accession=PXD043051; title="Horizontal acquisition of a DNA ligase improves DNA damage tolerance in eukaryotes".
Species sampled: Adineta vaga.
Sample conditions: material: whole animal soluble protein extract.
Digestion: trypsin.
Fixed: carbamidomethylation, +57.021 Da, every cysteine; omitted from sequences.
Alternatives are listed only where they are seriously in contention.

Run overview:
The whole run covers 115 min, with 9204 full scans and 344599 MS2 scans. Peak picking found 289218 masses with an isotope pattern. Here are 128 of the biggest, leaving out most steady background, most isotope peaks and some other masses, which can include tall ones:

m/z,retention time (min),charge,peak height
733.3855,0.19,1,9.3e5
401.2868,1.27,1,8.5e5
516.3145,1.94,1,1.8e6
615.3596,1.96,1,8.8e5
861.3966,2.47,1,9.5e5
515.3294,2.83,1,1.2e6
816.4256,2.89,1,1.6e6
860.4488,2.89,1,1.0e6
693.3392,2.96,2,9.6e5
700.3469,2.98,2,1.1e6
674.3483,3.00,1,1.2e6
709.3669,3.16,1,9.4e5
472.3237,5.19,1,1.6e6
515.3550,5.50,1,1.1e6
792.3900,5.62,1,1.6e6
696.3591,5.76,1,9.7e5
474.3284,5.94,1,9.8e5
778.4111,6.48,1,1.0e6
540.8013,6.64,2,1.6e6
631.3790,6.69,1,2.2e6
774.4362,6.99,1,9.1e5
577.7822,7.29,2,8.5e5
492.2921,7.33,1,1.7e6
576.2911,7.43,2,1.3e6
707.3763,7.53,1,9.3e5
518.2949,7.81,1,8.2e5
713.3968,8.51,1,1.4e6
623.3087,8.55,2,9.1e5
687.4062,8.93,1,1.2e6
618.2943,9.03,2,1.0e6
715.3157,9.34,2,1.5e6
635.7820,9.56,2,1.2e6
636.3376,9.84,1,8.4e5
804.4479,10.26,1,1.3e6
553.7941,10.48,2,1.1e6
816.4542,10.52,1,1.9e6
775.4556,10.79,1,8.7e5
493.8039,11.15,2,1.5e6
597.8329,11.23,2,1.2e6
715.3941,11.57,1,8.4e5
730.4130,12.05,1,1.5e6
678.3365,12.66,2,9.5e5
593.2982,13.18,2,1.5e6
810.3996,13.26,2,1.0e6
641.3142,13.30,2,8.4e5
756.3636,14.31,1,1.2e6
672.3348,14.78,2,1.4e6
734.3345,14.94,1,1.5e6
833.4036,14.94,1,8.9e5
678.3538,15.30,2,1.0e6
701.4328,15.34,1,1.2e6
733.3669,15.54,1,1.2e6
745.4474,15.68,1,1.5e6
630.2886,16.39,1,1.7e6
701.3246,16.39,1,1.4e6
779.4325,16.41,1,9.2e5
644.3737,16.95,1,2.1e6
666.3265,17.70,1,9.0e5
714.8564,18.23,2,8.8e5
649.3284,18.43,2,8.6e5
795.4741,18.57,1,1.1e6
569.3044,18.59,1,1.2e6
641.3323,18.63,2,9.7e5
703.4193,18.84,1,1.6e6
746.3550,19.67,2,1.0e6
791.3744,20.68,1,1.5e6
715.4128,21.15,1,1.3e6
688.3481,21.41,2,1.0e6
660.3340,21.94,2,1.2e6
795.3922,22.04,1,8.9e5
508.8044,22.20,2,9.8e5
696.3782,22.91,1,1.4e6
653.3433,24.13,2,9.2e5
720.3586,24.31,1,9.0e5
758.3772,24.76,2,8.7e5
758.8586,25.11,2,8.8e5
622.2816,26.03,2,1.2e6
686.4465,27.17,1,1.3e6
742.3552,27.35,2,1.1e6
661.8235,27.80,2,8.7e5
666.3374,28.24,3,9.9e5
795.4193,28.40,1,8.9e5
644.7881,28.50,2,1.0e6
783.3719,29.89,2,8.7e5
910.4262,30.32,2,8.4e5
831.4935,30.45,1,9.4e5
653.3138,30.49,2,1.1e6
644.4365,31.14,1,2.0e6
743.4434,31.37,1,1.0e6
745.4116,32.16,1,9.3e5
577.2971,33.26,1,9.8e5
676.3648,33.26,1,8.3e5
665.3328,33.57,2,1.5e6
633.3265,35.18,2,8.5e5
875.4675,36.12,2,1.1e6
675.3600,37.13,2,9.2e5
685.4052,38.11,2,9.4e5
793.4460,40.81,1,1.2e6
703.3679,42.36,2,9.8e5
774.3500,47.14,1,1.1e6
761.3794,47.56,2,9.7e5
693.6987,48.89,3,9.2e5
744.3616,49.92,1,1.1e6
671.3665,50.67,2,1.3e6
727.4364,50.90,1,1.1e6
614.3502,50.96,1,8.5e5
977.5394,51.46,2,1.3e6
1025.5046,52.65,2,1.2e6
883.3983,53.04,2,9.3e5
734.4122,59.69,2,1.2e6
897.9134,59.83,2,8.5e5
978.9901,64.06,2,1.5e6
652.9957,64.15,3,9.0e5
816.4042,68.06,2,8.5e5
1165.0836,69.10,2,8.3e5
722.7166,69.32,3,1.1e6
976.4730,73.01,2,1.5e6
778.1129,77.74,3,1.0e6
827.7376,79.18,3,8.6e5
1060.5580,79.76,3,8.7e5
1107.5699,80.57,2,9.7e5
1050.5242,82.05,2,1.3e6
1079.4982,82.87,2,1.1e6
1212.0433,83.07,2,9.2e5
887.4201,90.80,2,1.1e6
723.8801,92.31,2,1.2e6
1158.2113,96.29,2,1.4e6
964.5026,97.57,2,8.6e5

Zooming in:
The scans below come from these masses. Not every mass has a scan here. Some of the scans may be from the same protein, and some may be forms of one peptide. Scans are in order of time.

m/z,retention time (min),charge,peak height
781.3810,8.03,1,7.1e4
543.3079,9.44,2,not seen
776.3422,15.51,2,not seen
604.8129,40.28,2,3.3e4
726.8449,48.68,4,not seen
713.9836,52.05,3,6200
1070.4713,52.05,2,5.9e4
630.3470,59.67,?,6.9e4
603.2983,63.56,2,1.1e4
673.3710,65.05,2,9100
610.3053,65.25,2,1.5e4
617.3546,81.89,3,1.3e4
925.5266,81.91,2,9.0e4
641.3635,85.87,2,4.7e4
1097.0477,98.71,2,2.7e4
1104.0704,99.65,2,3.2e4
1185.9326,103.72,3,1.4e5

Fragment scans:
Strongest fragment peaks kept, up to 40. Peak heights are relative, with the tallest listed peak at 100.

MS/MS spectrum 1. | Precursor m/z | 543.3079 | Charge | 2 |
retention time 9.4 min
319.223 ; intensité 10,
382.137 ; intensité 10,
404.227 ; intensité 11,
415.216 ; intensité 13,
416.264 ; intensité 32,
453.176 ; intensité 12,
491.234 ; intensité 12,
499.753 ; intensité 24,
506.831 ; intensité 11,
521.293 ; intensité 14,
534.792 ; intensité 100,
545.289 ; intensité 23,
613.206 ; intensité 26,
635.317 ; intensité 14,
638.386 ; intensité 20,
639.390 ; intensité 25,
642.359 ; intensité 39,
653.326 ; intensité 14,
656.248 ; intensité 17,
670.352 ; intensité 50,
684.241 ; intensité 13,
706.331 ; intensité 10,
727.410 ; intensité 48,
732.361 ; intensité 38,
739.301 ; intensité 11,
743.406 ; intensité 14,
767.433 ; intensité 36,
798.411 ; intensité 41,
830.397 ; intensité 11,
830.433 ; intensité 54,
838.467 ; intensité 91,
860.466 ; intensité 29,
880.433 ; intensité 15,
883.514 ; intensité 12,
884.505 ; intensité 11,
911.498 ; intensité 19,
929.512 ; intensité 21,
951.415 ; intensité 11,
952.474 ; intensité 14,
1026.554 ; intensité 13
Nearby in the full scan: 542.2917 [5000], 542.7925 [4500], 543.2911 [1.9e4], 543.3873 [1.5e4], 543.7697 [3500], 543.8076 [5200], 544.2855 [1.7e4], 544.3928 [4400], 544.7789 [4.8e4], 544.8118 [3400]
Peptide candidates:
- RVSTPEQIR (99%)
Protein: C-terminal-binding protein 2 (EDS130_LOCUS328, A0A813ML21, Adineta ricciae)
Peak assignments:
ion	m/z
y3	416.264
y5	642.359
y6	743.406
y7	830.433
y8	929.512
b6	670.352
b7	798.411
b8	911.498
b6-NH3	653.326
p-NH3²⁺	534.792
Apparently also in the isolation window: HDEACAWAK, 2+, precursor 544.24. Ions: b3 382.137, y3 404.227, b4 453.176, b5 613.206, b6 684.241, y6 706.331

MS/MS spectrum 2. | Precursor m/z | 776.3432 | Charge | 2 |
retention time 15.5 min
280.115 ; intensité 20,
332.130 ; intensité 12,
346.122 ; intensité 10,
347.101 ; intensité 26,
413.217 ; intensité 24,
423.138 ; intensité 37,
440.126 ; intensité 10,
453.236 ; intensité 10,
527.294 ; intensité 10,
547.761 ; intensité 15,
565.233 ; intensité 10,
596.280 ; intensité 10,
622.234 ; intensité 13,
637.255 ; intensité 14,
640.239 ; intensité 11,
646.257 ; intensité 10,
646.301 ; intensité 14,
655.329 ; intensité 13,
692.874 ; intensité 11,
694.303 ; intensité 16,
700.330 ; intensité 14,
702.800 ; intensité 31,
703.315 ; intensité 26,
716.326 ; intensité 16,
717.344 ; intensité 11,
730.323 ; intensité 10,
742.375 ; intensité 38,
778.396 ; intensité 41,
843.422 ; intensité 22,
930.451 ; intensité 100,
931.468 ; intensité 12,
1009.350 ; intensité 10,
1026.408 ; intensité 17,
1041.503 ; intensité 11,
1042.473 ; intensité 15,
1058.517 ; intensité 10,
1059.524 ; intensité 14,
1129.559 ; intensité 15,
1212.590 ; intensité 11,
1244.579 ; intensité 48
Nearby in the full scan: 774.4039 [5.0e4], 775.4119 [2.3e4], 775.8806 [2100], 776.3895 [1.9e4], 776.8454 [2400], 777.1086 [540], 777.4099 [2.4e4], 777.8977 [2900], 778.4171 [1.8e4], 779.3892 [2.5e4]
Peptide candidates:
- FCDAQSTSEIHEK (99%)
Protein: C-terminal-binding protein 2 (EDS130_LOCUS328, A0A813ML21, Adineta ricciae)
Peak assignments:
ion	m/z
y3	413.217
y5	655.329
y6	742.375
y7	843.422
y8	930.451
y9	1058.517
y10	1129.559
y11	1244.579
y12²⁺	702.800
b3	423.138
b5	622.234
y9-NH3	1041.503
y12-NH3²⁺	694.303
b9-NH3	1009.350
a2	280.115
CDA internal	347.101

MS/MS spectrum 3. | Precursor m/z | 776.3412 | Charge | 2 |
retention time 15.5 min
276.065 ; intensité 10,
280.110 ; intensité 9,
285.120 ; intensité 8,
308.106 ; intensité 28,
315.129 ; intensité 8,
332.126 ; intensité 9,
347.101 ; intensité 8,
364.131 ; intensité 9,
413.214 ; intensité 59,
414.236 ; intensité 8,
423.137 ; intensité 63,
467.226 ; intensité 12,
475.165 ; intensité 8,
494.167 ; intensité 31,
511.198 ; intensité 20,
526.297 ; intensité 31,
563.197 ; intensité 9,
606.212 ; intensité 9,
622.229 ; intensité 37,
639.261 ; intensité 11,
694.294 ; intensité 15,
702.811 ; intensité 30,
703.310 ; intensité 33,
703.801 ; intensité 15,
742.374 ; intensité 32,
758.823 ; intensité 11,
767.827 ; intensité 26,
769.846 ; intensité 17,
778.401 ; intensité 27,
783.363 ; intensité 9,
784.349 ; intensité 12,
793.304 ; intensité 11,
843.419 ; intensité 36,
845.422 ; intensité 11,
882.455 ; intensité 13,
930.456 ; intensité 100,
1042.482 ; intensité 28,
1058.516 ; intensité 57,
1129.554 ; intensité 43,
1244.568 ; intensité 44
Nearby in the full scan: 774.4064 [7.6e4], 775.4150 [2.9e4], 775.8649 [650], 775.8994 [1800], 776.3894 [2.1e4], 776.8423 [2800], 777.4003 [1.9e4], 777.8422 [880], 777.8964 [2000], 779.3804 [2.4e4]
The same precursor as scan 2 and at about the same time. Recurring here: scan 2's y3, y6, y7, y8, y9, y10, y11 and y12²⁺.
Peptide candidates:
- FCDAQSTSEIHEK (99%)
Protein: C-terminal-binding protein 2 (EDS130_LOCUS328, A0A813ML21, Adineta ricciae)
Peak assignments:
ion	m/z
y3	413.214
y4	526.297
y6	742.374
y7	843.419
y8	930.456
y9	1058.516
y10	1129.554
y11	1244.568
y12²⁺	702.811
b2	308.106
b3	423.137
b4	494.167
b5	622.229
b12-H2O²⁺	694.294
a2	280.110
p-NH3²⁺	767.827
CD internal	276.065
DAQ internal	315.129
CDA internal	347.101
SEIH internal	467.226
y12²⁺ 13C	703.310

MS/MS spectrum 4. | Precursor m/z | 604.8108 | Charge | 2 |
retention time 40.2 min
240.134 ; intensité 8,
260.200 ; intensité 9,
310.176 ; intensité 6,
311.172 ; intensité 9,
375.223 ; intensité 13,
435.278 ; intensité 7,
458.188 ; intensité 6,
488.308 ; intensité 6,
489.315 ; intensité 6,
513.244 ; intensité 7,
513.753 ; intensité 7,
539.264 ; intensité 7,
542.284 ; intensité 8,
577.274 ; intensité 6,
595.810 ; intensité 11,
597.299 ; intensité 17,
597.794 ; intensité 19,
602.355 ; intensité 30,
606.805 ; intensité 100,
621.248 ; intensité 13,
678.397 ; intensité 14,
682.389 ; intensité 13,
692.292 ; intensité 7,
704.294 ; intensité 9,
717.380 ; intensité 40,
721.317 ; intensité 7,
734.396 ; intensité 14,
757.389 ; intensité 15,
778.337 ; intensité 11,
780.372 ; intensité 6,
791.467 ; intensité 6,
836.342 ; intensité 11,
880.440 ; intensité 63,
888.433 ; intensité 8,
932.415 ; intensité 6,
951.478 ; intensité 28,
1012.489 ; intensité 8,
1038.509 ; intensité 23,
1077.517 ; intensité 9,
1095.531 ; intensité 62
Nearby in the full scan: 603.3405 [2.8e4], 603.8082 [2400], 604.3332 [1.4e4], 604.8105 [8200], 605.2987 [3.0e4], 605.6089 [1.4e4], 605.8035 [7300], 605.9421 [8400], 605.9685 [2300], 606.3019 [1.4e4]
Peptide candidates:
- IGSAYDNIDIK (99%)
Protein: C-terminal-binding protein 2 (EDS130_LOCUS328, A0A813ML21, Adineta ricciae)
Peak assignments:
ion	m/z
y2	260.200
y3	375.223
y4	488.308
y5	602.355
y6	717.380
y7	880.440
y8	951.478
y9	1038.509
y10	1095.531
b7	721.317
y10-H2O	1077.517
y10-H2O²⁺	539.264
b3-H2O	240.134
b4-H2O	311.172
b7-NH3	704.294
p-H2O²⁺	595.810
DNID internal	458.188

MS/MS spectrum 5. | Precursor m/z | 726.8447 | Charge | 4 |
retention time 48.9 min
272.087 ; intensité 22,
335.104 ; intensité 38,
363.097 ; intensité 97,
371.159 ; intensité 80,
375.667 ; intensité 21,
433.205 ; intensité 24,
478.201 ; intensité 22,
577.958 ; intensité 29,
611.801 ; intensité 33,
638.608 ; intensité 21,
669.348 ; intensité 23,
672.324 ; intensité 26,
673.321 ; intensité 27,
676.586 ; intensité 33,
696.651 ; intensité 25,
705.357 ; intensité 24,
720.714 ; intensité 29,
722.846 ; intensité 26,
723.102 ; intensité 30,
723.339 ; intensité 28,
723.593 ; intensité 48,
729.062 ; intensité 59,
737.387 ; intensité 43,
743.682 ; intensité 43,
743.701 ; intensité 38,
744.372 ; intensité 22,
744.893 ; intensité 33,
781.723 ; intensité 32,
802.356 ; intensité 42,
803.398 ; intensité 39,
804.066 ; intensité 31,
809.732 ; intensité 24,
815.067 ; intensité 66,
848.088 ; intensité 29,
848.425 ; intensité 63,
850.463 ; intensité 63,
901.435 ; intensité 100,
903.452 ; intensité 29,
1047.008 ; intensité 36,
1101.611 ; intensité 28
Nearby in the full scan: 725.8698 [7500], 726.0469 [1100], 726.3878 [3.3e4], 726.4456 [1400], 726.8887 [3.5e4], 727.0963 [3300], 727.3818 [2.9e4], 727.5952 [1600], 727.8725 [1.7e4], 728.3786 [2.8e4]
Peptide candidates:
- SDCVTLHCSLNEHNHHLINDFTIK (90%)
Protein: C-terminal-binding protein 2 (EDS130_LOCUS328, A0A813ML21, Adineta ricciae)
Peak assignments:
ion	m/z
y6	737.387
y7	850.463
y12²⁺	744.893
y14³⁺	577.958
y18³⁺	743.701
y20³⁺	815.067
y21³⁺	848.088
y22³⁺	901.435
b3	363.097
b18³⁺	723.339
b8-H2O²⁺	478.201
a3	335.104
y21³⁺ 13C	848.425

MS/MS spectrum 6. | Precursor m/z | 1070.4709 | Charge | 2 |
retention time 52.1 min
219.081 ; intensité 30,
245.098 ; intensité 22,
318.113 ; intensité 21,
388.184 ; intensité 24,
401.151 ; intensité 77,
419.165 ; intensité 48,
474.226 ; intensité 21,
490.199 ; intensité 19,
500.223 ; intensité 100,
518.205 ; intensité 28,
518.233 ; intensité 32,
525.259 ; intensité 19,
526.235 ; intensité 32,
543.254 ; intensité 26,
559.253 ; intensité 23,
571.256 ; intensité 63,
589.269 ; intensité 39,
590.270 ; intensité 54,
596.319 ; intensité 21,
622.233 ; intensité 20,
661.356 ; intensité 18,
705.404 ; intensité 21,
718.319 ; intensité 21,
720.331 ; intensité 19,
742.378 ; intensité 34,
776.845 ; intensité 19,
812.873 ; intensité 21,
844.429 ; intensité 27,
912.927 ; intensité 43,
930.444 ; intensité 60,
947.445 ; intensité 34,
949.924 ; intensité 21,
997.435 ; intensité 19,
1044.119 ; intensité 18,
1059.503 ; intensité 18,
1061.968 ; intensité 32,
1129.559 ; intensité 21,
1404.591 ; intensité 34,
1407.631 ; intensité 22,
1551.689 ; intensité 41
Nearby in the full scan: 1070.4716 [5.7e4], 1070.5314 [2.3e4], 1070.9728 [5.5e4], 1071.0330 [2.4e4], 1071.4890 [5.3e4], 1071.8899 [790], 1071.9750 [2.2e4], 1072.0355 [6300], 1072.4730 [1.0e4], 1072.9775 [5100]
Relative to scan 2, the neutral mass is about 588.26 Da heavier. Shared peaks include that scan's y6, y8 and y10.
Peptide candidates:
- DMATVAFCDAQSTSEIHEK (99%)
Protein: a variant or close relative of C-terminal-binding protein 2 (EDS130_LOCUS328, A0A813ML21, Adineta ricciae)
Peak assignments:
ion	m/z
y6	742.378
y8	930.444
y10	1129.559
y13	1551.689
y17²⁺	947.445
b3	318.113
b4	419.165
b5	518.233
b6	589.269
b18²⁺	997.435
b4-H2O	401.151
b5-H2O	500.223
b6-H2O	571.256
b7-H2O	718.319
a2	219.081
p-NH3²⁺	1061.968
AQST internal	388.184

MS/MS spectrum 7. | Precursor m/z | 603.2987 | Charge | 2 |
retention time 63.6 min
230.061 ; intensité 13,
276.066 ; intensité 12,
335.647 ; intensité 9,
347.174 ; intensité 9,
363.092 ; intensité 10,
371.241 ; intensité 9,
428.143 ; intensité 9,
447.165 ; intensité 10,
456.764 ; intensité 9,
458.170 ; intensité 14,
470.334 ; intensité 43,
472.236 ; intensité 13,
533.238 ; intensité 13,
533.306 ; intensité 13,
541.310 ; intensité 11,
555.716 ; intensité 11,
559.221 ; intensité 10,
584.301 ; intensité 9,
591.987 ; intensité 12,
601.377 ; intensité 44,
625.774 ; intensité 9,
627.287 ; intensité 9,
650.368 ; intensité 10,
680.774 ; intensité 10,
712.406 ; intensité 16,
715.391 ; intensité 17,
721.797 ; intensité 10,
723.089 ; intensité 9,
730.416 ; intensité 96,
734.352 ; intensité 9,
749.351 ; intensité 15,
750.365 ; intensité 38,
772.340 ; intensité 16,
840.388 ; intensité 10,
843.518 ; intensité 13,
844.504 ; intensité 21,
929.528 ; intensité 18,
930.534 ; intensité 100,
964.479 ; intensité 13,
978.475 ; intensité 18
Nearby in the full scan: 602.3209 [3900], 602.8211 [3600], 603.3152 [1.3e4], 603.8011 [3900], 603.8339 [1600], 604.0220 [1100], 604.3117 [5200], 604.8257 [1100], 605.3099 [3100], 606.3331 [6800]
Peptide candidates:
- DCSIEMPILK (99%)
Protein: a variant or close relative of C-terminal-binding protein 2 (EDS130_LOCUS328, A0A813ML21, Adineta ricciae)
Peak assignments:
ion	m/z
y4	470.334
y5	601.377
y6	730.416
y8	930.534
b2	276.066
y6-H2O	712.406
y8-H2O²⁺	456.764
b4-H2O	458.170

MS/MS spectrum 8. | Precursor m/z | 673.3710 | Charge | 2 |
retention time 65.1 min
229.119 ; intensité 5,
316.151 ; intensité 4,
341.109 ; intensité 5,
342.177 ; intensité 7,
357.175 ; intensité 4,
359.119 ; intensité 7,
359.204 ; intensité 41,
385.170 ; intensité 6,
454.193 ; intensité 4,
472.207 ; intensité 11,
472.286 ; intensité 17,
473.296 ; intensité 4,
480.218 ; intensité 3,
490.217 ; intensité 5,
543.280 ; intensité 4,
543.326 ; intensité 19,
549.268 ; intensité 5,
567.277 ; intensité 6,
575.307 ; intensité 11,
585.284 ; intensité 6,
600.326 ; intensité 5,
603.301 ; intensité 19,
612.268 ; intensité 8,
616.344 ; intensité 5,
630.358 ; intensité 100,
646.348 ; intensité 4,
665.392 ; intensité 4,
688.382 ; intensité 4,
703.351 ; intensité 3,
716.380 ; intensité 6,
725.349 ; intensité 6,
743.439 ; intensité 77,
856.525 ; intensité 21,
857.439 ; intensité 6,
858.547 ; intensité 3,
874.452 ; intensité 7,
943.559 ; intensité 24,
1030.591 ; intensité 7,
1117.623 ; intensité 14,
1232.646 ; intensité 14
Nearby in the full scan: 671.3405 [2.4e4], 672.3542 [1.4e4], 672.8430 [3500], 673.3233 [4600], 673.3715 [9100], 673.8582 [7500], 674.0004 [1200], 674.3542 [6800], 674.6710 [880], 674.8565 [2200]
Peptide candidates:
- IDSSSLLSAIPSR (99%)
Protein: C-terminal-binding protein 2 (EDS130_LOCUS328, A0A813ML21, Adineta ricciae)
Peak assignments:
ion	m/z
y3	359.204
y4	472.286
y5	543.326
y6	630.358
y7	743.439
y8	856.525
y9	943.559
y10	1030.591
y11	1117.623
y12	1232.646
b2	229.119
b3	316.151
b5	490.217
b6	603.301
b7	716.380
b9	874.452
y3-NH3	342.177
b4-H2O	385.170
b5-H2O	472.207
b6-H2O	585.284
a6	575.307

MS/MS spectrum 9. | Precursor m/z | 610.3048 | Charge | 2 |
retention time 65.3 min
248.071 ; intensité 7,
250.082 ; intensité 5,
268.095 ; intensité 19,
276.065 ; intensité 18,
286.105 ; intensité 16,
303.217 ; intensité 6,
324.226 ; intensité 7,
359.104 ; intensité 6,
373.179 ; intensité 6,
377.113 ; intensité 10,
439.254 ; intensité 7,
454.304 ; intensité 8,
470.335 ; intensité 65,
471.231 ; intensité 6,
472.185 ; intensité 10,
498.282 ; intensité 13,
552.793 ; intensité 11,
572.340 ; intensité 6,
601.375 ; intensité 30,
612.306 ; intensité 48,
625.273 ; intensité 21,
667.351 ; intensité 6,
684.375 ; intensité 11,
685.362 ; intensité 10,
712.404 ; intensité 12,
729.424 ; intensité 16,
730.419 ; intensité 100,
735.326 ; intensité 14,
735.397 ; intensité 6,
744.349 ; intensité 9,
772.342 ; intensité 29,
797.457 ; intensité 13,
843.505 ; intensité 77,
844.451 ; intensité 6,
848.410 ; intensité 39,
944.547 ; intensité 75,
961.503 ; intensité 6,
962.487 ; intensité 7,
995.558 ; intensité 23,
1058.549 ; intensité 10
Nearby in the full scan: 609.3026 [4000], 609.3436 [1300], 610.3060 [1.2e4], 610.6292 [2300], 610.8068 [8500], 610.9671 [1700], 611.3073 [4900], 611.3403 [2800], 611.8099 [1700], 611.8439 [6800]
Peptide candidates:
- DCTIEMPILK (99%)
Protein: C-terminal-binding protein 2 (EDS130_LOCUS328, A0A813ML21, Adineta ricciae)
Peak assignments:
ion	m/z
y4	470.335
y5	601.375
y6	730.419
y7	843.505
y8	944.547
y9²⁺	552.793
b2	276.065
b3	377.113
y6-H2O	712.404
b3-H2O	359.104
b4-H2O	472.185
a2	248.071
PIL internal	324.226
IEMP internal	471.231

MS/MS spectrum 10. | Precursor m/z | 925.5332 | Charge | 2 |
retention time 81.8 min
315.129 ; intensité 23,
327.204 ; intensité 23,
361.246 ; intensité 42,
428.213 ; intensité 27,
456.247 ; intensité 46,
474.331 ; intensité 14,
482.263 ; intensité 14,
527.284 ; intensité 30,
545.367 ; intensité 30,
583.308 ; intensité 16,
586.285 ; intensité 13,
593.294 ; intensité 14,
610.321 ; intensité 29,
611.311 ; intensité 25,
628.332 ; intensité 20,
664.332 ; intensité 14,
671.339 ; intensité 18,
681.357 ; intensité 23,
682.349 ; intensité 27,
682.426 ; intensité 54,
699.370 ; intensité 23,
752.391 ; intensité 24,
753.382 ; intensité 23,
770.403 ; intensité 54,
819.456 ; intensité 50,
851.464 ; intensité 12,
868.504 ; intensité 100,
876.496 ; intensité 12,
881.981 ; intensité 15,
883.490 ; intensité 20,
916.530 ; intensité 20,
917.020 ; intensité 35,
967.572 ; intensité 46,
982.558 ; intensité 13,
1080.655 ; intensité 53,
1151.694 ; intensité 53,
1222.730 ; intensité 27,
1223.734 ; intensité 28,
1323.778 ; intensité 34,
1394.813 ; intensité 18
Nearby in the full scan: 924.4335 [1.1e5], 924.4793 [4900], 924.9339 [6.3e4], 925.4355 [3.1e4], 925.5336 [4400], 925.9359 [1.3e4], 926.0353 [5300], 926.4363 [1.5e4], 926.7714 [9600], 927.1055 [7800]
Peptide candidates:
- VLNEATAALVWHAITLK (99%)
Protein: C-terminal-binding protein 2 (EDS130_LOCUS328, A0A813ML21, Adineta ricciae)
Peak assignments:
ion	m/z
y3	361.246
y4	474.331
y5	545.367
y6	682.426
y7	868.504
y8	967.572
y9	1080.655
y10	1151.694
y11	1222.730
y12	1323.778
y13	1394.813
y15²⁺	819.456
b3	327.204
b4	456.247
b5	527.284
b6	628.332
b7	699.370
b8	770.403
b9	883.490
b10	982.558
b6-H2O	610.321
b6-NH3	611.311
b7-H2O	681.357
b7-NH3	682.349
b8-H2O	752.391
b8-NH3	753.382
p-H2O²⁺	916.530
p-NH3²⁺	917.020
NEA internal	315.129
LNEA internal	428.213
y11 13C	1223.734

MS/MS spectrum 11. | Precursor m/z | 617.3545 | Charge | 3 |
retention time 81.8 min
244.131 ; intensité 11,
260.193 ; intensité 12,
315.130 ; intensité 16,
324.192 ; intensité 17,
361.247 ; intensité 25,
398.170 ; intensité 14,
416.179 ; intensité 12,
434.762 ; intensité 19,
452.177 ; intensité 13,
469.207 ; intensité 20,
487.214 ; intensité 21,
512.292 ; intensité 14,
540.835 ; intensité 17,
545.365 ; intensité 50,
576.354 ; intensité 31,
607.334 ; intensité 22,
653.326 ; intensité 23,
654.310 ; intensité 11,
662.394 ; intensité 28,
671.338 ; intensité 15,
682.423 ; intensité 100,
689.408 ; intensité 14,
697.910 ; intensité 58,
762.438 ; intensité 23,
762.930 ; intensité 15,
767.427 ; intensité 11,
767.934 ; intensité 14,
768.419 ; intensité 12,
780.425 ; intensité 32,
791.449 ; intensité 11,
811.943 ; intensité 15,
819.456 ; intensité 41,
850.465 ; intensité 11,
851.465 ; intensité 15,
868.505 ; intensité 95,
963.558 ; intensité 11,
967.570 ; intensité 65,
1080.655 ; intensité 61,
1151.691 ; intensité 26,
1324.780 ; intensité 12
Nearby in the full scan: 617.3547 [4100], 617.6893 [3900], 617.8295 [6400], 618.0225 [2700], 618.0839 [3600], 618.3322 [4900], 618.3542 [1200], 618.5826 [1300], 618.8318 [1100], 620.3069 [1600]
Same neutral mass as scan 10, in a different charge state and at about the same time. Recurring here: scan 10's y3, y5, y6, y7, y8, y9, y10 and y15²⁺.
Peptide candidates:
- VLNEATAALVWHAITLK (99%)
Protein: C-terminal-binding protein 2 (EDS130_LOCUS328, A0A813ML21, Adineta ricciae)
Peak assignments:
ion	m/z
y2	260.193
y3	361.247
y5	545.365
y6	682.423
y7	868.505
y7²⁺	434.762
y8	967.570
y9	1080.655
y9²⁺	540.835
y10	1151.691
y10²⁺	576.354
y12²⁺	662.394
y13²⁺	697.910
y14²⁺	762.438
y15²⁺	819.456
y7-NH3	851.465
y13-NH3²⁺	689.408
ATA internal	244.131
NEA internal	315.130
NEAT internal	416.179

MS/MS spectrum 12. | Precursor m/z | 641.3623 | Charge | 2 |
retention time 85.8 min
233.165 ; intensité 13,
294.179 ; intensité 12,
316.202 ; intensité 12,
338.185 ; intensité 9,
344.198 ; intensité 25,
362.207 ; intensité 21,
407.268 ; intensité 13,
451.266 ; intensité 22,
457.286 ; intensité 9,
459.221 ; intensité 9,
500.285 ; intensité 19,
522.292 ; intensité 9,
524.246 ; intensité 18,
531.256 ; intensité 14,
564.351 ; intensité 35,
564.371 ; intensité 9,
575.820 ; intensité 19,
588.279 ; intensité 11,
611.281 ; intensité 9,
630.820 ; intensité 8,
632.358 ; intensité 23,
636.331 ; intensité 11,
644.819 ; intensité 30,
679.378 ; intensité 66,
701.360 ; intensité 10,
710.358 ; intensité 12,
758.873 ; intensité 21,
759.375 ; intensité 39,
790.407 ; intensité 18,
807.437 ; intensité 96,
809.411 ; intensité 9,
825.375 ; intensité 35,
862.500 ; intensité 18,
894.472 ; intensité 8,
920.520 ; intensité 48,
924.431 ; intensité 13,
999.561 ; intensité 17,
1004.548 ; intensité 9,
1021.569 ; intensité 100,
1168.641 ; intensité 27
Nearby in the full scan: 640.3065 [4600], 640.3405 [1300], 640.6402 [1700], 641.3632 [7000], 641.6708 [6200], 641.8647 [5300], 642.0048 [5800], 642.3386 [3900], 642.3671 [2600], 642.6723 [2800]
Peptide candidates:
- IFTLQDLLYR (99%)
Protein: a variant or close relative of C-terminal-binding protein 2 (EDS130_LOCUS328, A0A813ML21, Adineta ricciae)
Peak assignments:
ion	m/z
y2	338.185
y3	451.266
y4	564.351
y5	679.378
y6	807.437
y7	920.520
y8	1021.569
y9	1168.641
b3	362.207
y6-NH3	790.407
y8-NH3	1004.548
y9-H2O²⁺	575.820
b3-H2O	344.198
b4-H2O	457.286
a2	233.165
p-H2O²⁺	632.358

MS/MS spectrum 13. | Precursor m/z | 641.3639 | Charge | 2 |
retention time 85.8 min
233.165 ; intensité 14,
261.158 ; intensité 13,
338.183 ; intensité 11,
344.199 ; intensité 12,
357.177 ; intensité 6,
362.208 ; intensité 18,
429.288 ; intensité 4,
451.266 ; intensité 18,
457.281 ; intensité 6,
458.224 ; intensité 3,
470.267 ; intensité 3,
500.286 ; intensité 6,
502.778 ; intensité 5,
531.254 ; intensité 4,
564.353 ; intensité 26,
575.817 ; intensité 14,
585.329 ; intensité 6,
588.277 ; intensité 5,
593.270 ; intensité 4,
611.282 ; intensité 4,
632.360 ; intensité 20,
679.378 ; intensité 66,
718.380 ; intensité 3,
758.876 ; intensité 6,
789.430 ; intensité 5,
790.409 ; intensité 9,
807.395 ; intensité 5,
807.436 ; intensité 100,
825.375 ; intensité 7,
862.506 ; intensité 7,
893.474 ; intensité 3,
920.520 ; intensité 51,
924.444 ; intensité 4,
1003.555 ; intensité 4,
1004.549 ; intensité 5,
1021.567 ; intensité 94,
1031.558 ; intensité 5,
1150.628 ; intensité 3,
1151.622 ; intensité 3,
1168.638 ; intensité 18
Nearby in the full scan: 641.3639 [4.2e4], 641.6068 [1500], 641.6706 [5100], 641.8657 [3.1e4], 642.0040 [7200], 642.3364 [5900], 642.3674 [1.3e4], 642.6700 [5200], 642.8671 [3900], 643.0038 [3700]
Same precursor as scan 12 and at about the same time. Shared peaks include that scan's y2, y3, y4, y5, y6, y7, y8 and y9.
Peptide candidates:
- IFTLQDLLYR (99%)
Protein: a variant or close relative of C-terminal-binding protein 2 (EDS130_LOCUS328, A0A813ML21, Adineta ricciae)
Peak assignments:
ion	m/z
y2	338.183
y3	451.266
y4	564.353
y5	679.378
y6	807.436
y7	920.520
y8	1021.567
y9	1168.638
b2	261.158
b3	362.208
b6	718.380
y6-H2O	789.430
y6-NH3	790.409
y8-H2O	1003.555
y8-NH3	1004.549
y8-NH3²⁺	502.778
y9-H2O	1150.628
y9-NH3	1151.622
y9-H2O²⁺	575.817
b3-H2O	344.199
b4-H2O	457.281
a2	233.165
p-H2O²⁺	632.360
LQD internal	357.177
TLQD internal	458.224

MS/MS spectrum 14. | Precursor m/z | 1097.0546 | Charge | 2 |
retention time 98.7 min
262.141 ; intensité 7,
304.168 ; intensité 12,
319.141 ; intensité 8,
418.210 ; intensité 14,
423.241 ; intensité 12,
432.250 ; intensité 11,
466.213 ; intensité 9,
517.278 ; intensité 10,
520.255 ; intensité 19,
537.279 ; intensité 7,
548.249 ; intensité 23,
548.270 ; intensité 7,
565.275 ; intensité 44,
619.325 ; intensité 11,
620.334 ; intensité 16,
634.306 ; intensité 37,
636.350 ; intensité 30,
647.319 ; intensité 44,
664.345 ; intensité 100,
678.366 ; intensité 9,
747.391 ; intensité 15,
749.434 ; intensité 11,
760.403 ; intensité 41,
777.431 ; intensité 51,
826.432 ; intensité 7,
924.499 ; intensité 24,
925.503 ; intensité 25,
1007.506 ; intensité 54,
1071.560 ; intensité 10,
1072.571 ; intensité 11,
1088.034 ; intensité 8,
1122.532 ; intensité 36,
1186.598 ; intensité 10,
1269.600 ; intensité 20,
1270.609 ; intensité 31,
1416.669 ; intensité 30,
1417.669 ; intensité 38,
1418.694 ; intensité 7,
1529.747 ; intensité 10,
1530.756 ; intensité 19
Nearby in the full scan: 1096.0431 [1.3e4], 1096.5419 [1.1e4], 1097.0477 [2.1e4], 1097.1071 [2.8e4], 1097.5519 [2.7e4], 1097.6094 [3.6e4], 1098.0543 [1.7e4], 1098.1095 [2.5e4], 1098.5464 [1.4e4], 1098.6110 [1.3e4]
Peptide candidates:
- VFGFNVIFFDPYLSDGIDK (99%)
Protein: C-terminal-binding protein 2 (EDS130_LOCUS328, A0A813ML21, Adineta ricciae)
Peak assignments:
ion	m/z
y2	262.141
y4	432.250
y6	634.306
y7	747.391
y9	1007.506
y10	1122.532
y11	1269.600
y12	1416.669
y13	1529.747
b3	304.168
b5	565.275
b6	664.345
b7	777.431
b8	924.499
b9	1071.560
b10	1186.598
b5-NH3	548.249
b6-NH3	647.319
b7-NH3	760.403
a5	537.279
a6	636.350
a7	749.434
p-H2O²⁺	1088.034
GFN internal	319.141
GFNV internal	418.210
b8 13C	925.503
b9 13C	1072.571
y11 13C	1270.609
y12 13C	1417.669

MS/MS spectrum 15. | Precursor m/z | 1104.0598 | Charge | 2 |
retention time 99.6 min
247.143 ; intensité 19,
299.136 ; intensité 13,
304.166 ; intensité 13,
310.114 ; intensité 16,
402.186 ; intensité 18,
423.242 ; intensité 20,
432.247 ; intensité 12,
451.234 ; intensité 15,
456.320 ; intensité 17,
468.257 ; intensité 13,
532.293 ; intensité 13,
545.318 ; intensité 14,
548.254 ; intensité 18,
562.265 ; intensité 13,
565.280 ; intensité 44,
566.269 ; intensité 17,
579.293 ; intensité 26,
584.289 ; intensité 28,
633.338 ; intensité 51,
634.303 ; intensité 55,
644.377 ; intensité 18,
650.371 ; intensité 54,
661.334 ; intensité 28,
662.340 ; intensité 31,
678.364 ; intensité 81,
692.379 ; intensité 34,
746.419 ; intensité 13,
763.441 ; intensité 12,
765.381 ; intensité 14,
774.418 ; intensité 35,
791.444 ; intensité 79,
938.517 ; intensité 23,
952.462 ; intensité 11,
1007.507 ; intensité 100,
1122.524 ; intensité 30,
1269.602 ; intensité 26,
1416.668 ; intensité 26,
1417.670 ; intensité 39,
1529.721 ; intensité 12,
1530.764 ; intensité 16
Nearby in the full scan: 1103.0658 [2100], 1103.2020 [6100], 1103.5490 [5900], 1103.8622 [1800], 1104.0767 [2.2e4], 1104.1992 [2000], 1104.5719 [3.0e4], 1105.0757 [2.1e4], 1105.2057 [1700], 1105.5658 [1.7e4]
Peptide candidates: no reliable match

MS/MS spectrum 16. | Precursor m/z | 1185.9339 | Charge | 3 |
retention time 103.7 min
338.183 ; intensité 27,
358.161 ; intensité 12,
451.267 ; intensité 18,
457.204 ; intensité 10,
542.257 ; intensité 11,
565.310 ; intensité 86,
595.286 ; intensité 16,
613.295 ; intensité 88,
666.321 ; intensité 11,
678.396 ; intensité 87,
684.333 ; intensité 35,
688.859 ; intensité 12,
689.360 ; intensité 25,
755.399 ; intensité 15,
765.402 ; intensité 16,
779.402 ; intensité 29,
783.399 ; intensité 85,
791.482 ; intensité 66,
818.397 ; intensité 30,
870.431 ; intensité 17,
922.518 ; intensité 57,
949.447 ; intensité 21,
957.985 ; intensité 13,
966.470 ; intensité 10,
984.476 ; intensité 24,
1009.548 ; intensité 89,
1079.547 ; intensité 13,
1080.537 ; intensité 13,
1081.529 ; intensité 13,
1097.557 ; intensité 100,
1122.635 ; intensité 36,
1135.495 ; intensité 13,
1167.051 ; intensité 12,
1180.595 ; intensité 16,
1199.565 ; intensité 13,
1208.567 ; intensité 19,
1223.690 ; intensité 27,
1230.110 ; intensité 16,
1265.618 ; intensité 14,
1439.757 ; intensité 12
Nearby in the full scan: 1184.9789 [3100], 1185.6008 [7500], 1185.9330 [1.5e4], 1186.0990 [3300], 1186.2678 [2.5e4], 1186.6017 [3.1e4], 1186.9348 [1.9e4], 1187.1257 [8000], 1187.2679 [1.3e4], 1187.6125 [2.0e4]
Peptide candidates:
- AAGEQGIAVAN[+0.9840]IPSLYVEEMADTTLSMILNLYR selected as M+1 (65%)
- AAGEQGIAVANIPSLYVEEMADTTLSMILNLYR selected as M+2 (25%)
Protein: C-terminal-binding protein 2 (EDS130_LOCUS328, A0A813ML21, Adineta ricciae)
Peak assignments, taking the likeliest candidate:
ion	m/z
y2	338.183
y3	451.267
y4	565.310
y5	678.396
y6	791.482
y7	922.518
y8	1009.548
y9	1122.635
y10	1223.690
y12	1439.757
y18²⁺	1081.529
y21²⁺	1230.110
b5	457.204
b9-H2O	779.402
b12-NH3	1079.547
VEE internal	358.161

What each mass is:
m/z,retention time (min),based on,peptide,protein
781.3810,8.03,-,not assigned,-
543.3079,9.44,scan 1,RVSTPEQIR,C-terminal-binding protein 2 (A0A813ML21)
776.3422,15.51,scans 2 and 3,FCDAQSTSEIHEK,C-terminal-binding protein 2 (A0A813ML21)
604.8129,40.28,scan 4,IGSAYDNIDIK,C-terminal-binding protein 2 (A0A813ML21)
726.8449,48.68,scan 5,SDCVTLHCSLNEHNHHLINDFTIK,C-terminal-binding protein 2 (A0A813ML21)
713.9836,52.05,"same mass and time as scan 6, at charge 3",DMATVAFCDAQSTSEIHEK,a variant or close relative of C-terminal-binding protein 2 (A0A813ML21)
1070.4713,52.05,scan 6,DMATVAFCDAQSTSEIHEK,a variant or close relative of C-terminal-binding protein 2 (A0A813ML21)
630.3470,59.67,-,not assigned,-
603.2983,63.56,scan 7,DCSIEMPILK,a variant or close relative of C-terminal-binding protein 2 (A0A813ML21)
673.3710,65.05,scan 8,IDSSSLLSAIPSR,C-terminal-binding protein 2 (A0A813ML21)
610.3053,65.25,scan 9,DCTIEMPILK,C-terminal-binding protein 2 (A0A813ML21)
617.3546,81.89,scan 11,VLNEATAALVWHAITLK,C-terminal-binding protein 2 (A0A813ML21)
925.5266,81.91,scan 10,VLNEATAALVWHAITLK,C-terminal-binding protein 2 (A0A813ML21)
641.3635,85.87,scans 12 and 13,IFTLQDLLYR,a variant or close relative of C-terminal-binding protein 2 (A0A813ML21)
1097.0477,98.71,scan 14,VFGFNVIFFDPYLSDGIDK,C-terminal-binding protein 2 (A0A813ML21)
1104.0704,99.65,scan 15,not assigned,-
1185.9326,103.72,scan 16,AAGEQGIAVAN[+0.9840]IPSLYVEEMADTTLSMILNLYR selected as M+1 (uncertain),C-terminal-binding protein 2 (A0A813ML21)

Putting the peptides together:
- Scans 1, 2, 3, 4, 5, 6, 7, 8, 9, 10, 11, 12, 13, 14 and 16: 12 peptides of C-terminal-binding protein 2 (EDS130_LOCUS328, A0A813ML21, Adineta ricciae) or of its close relatives.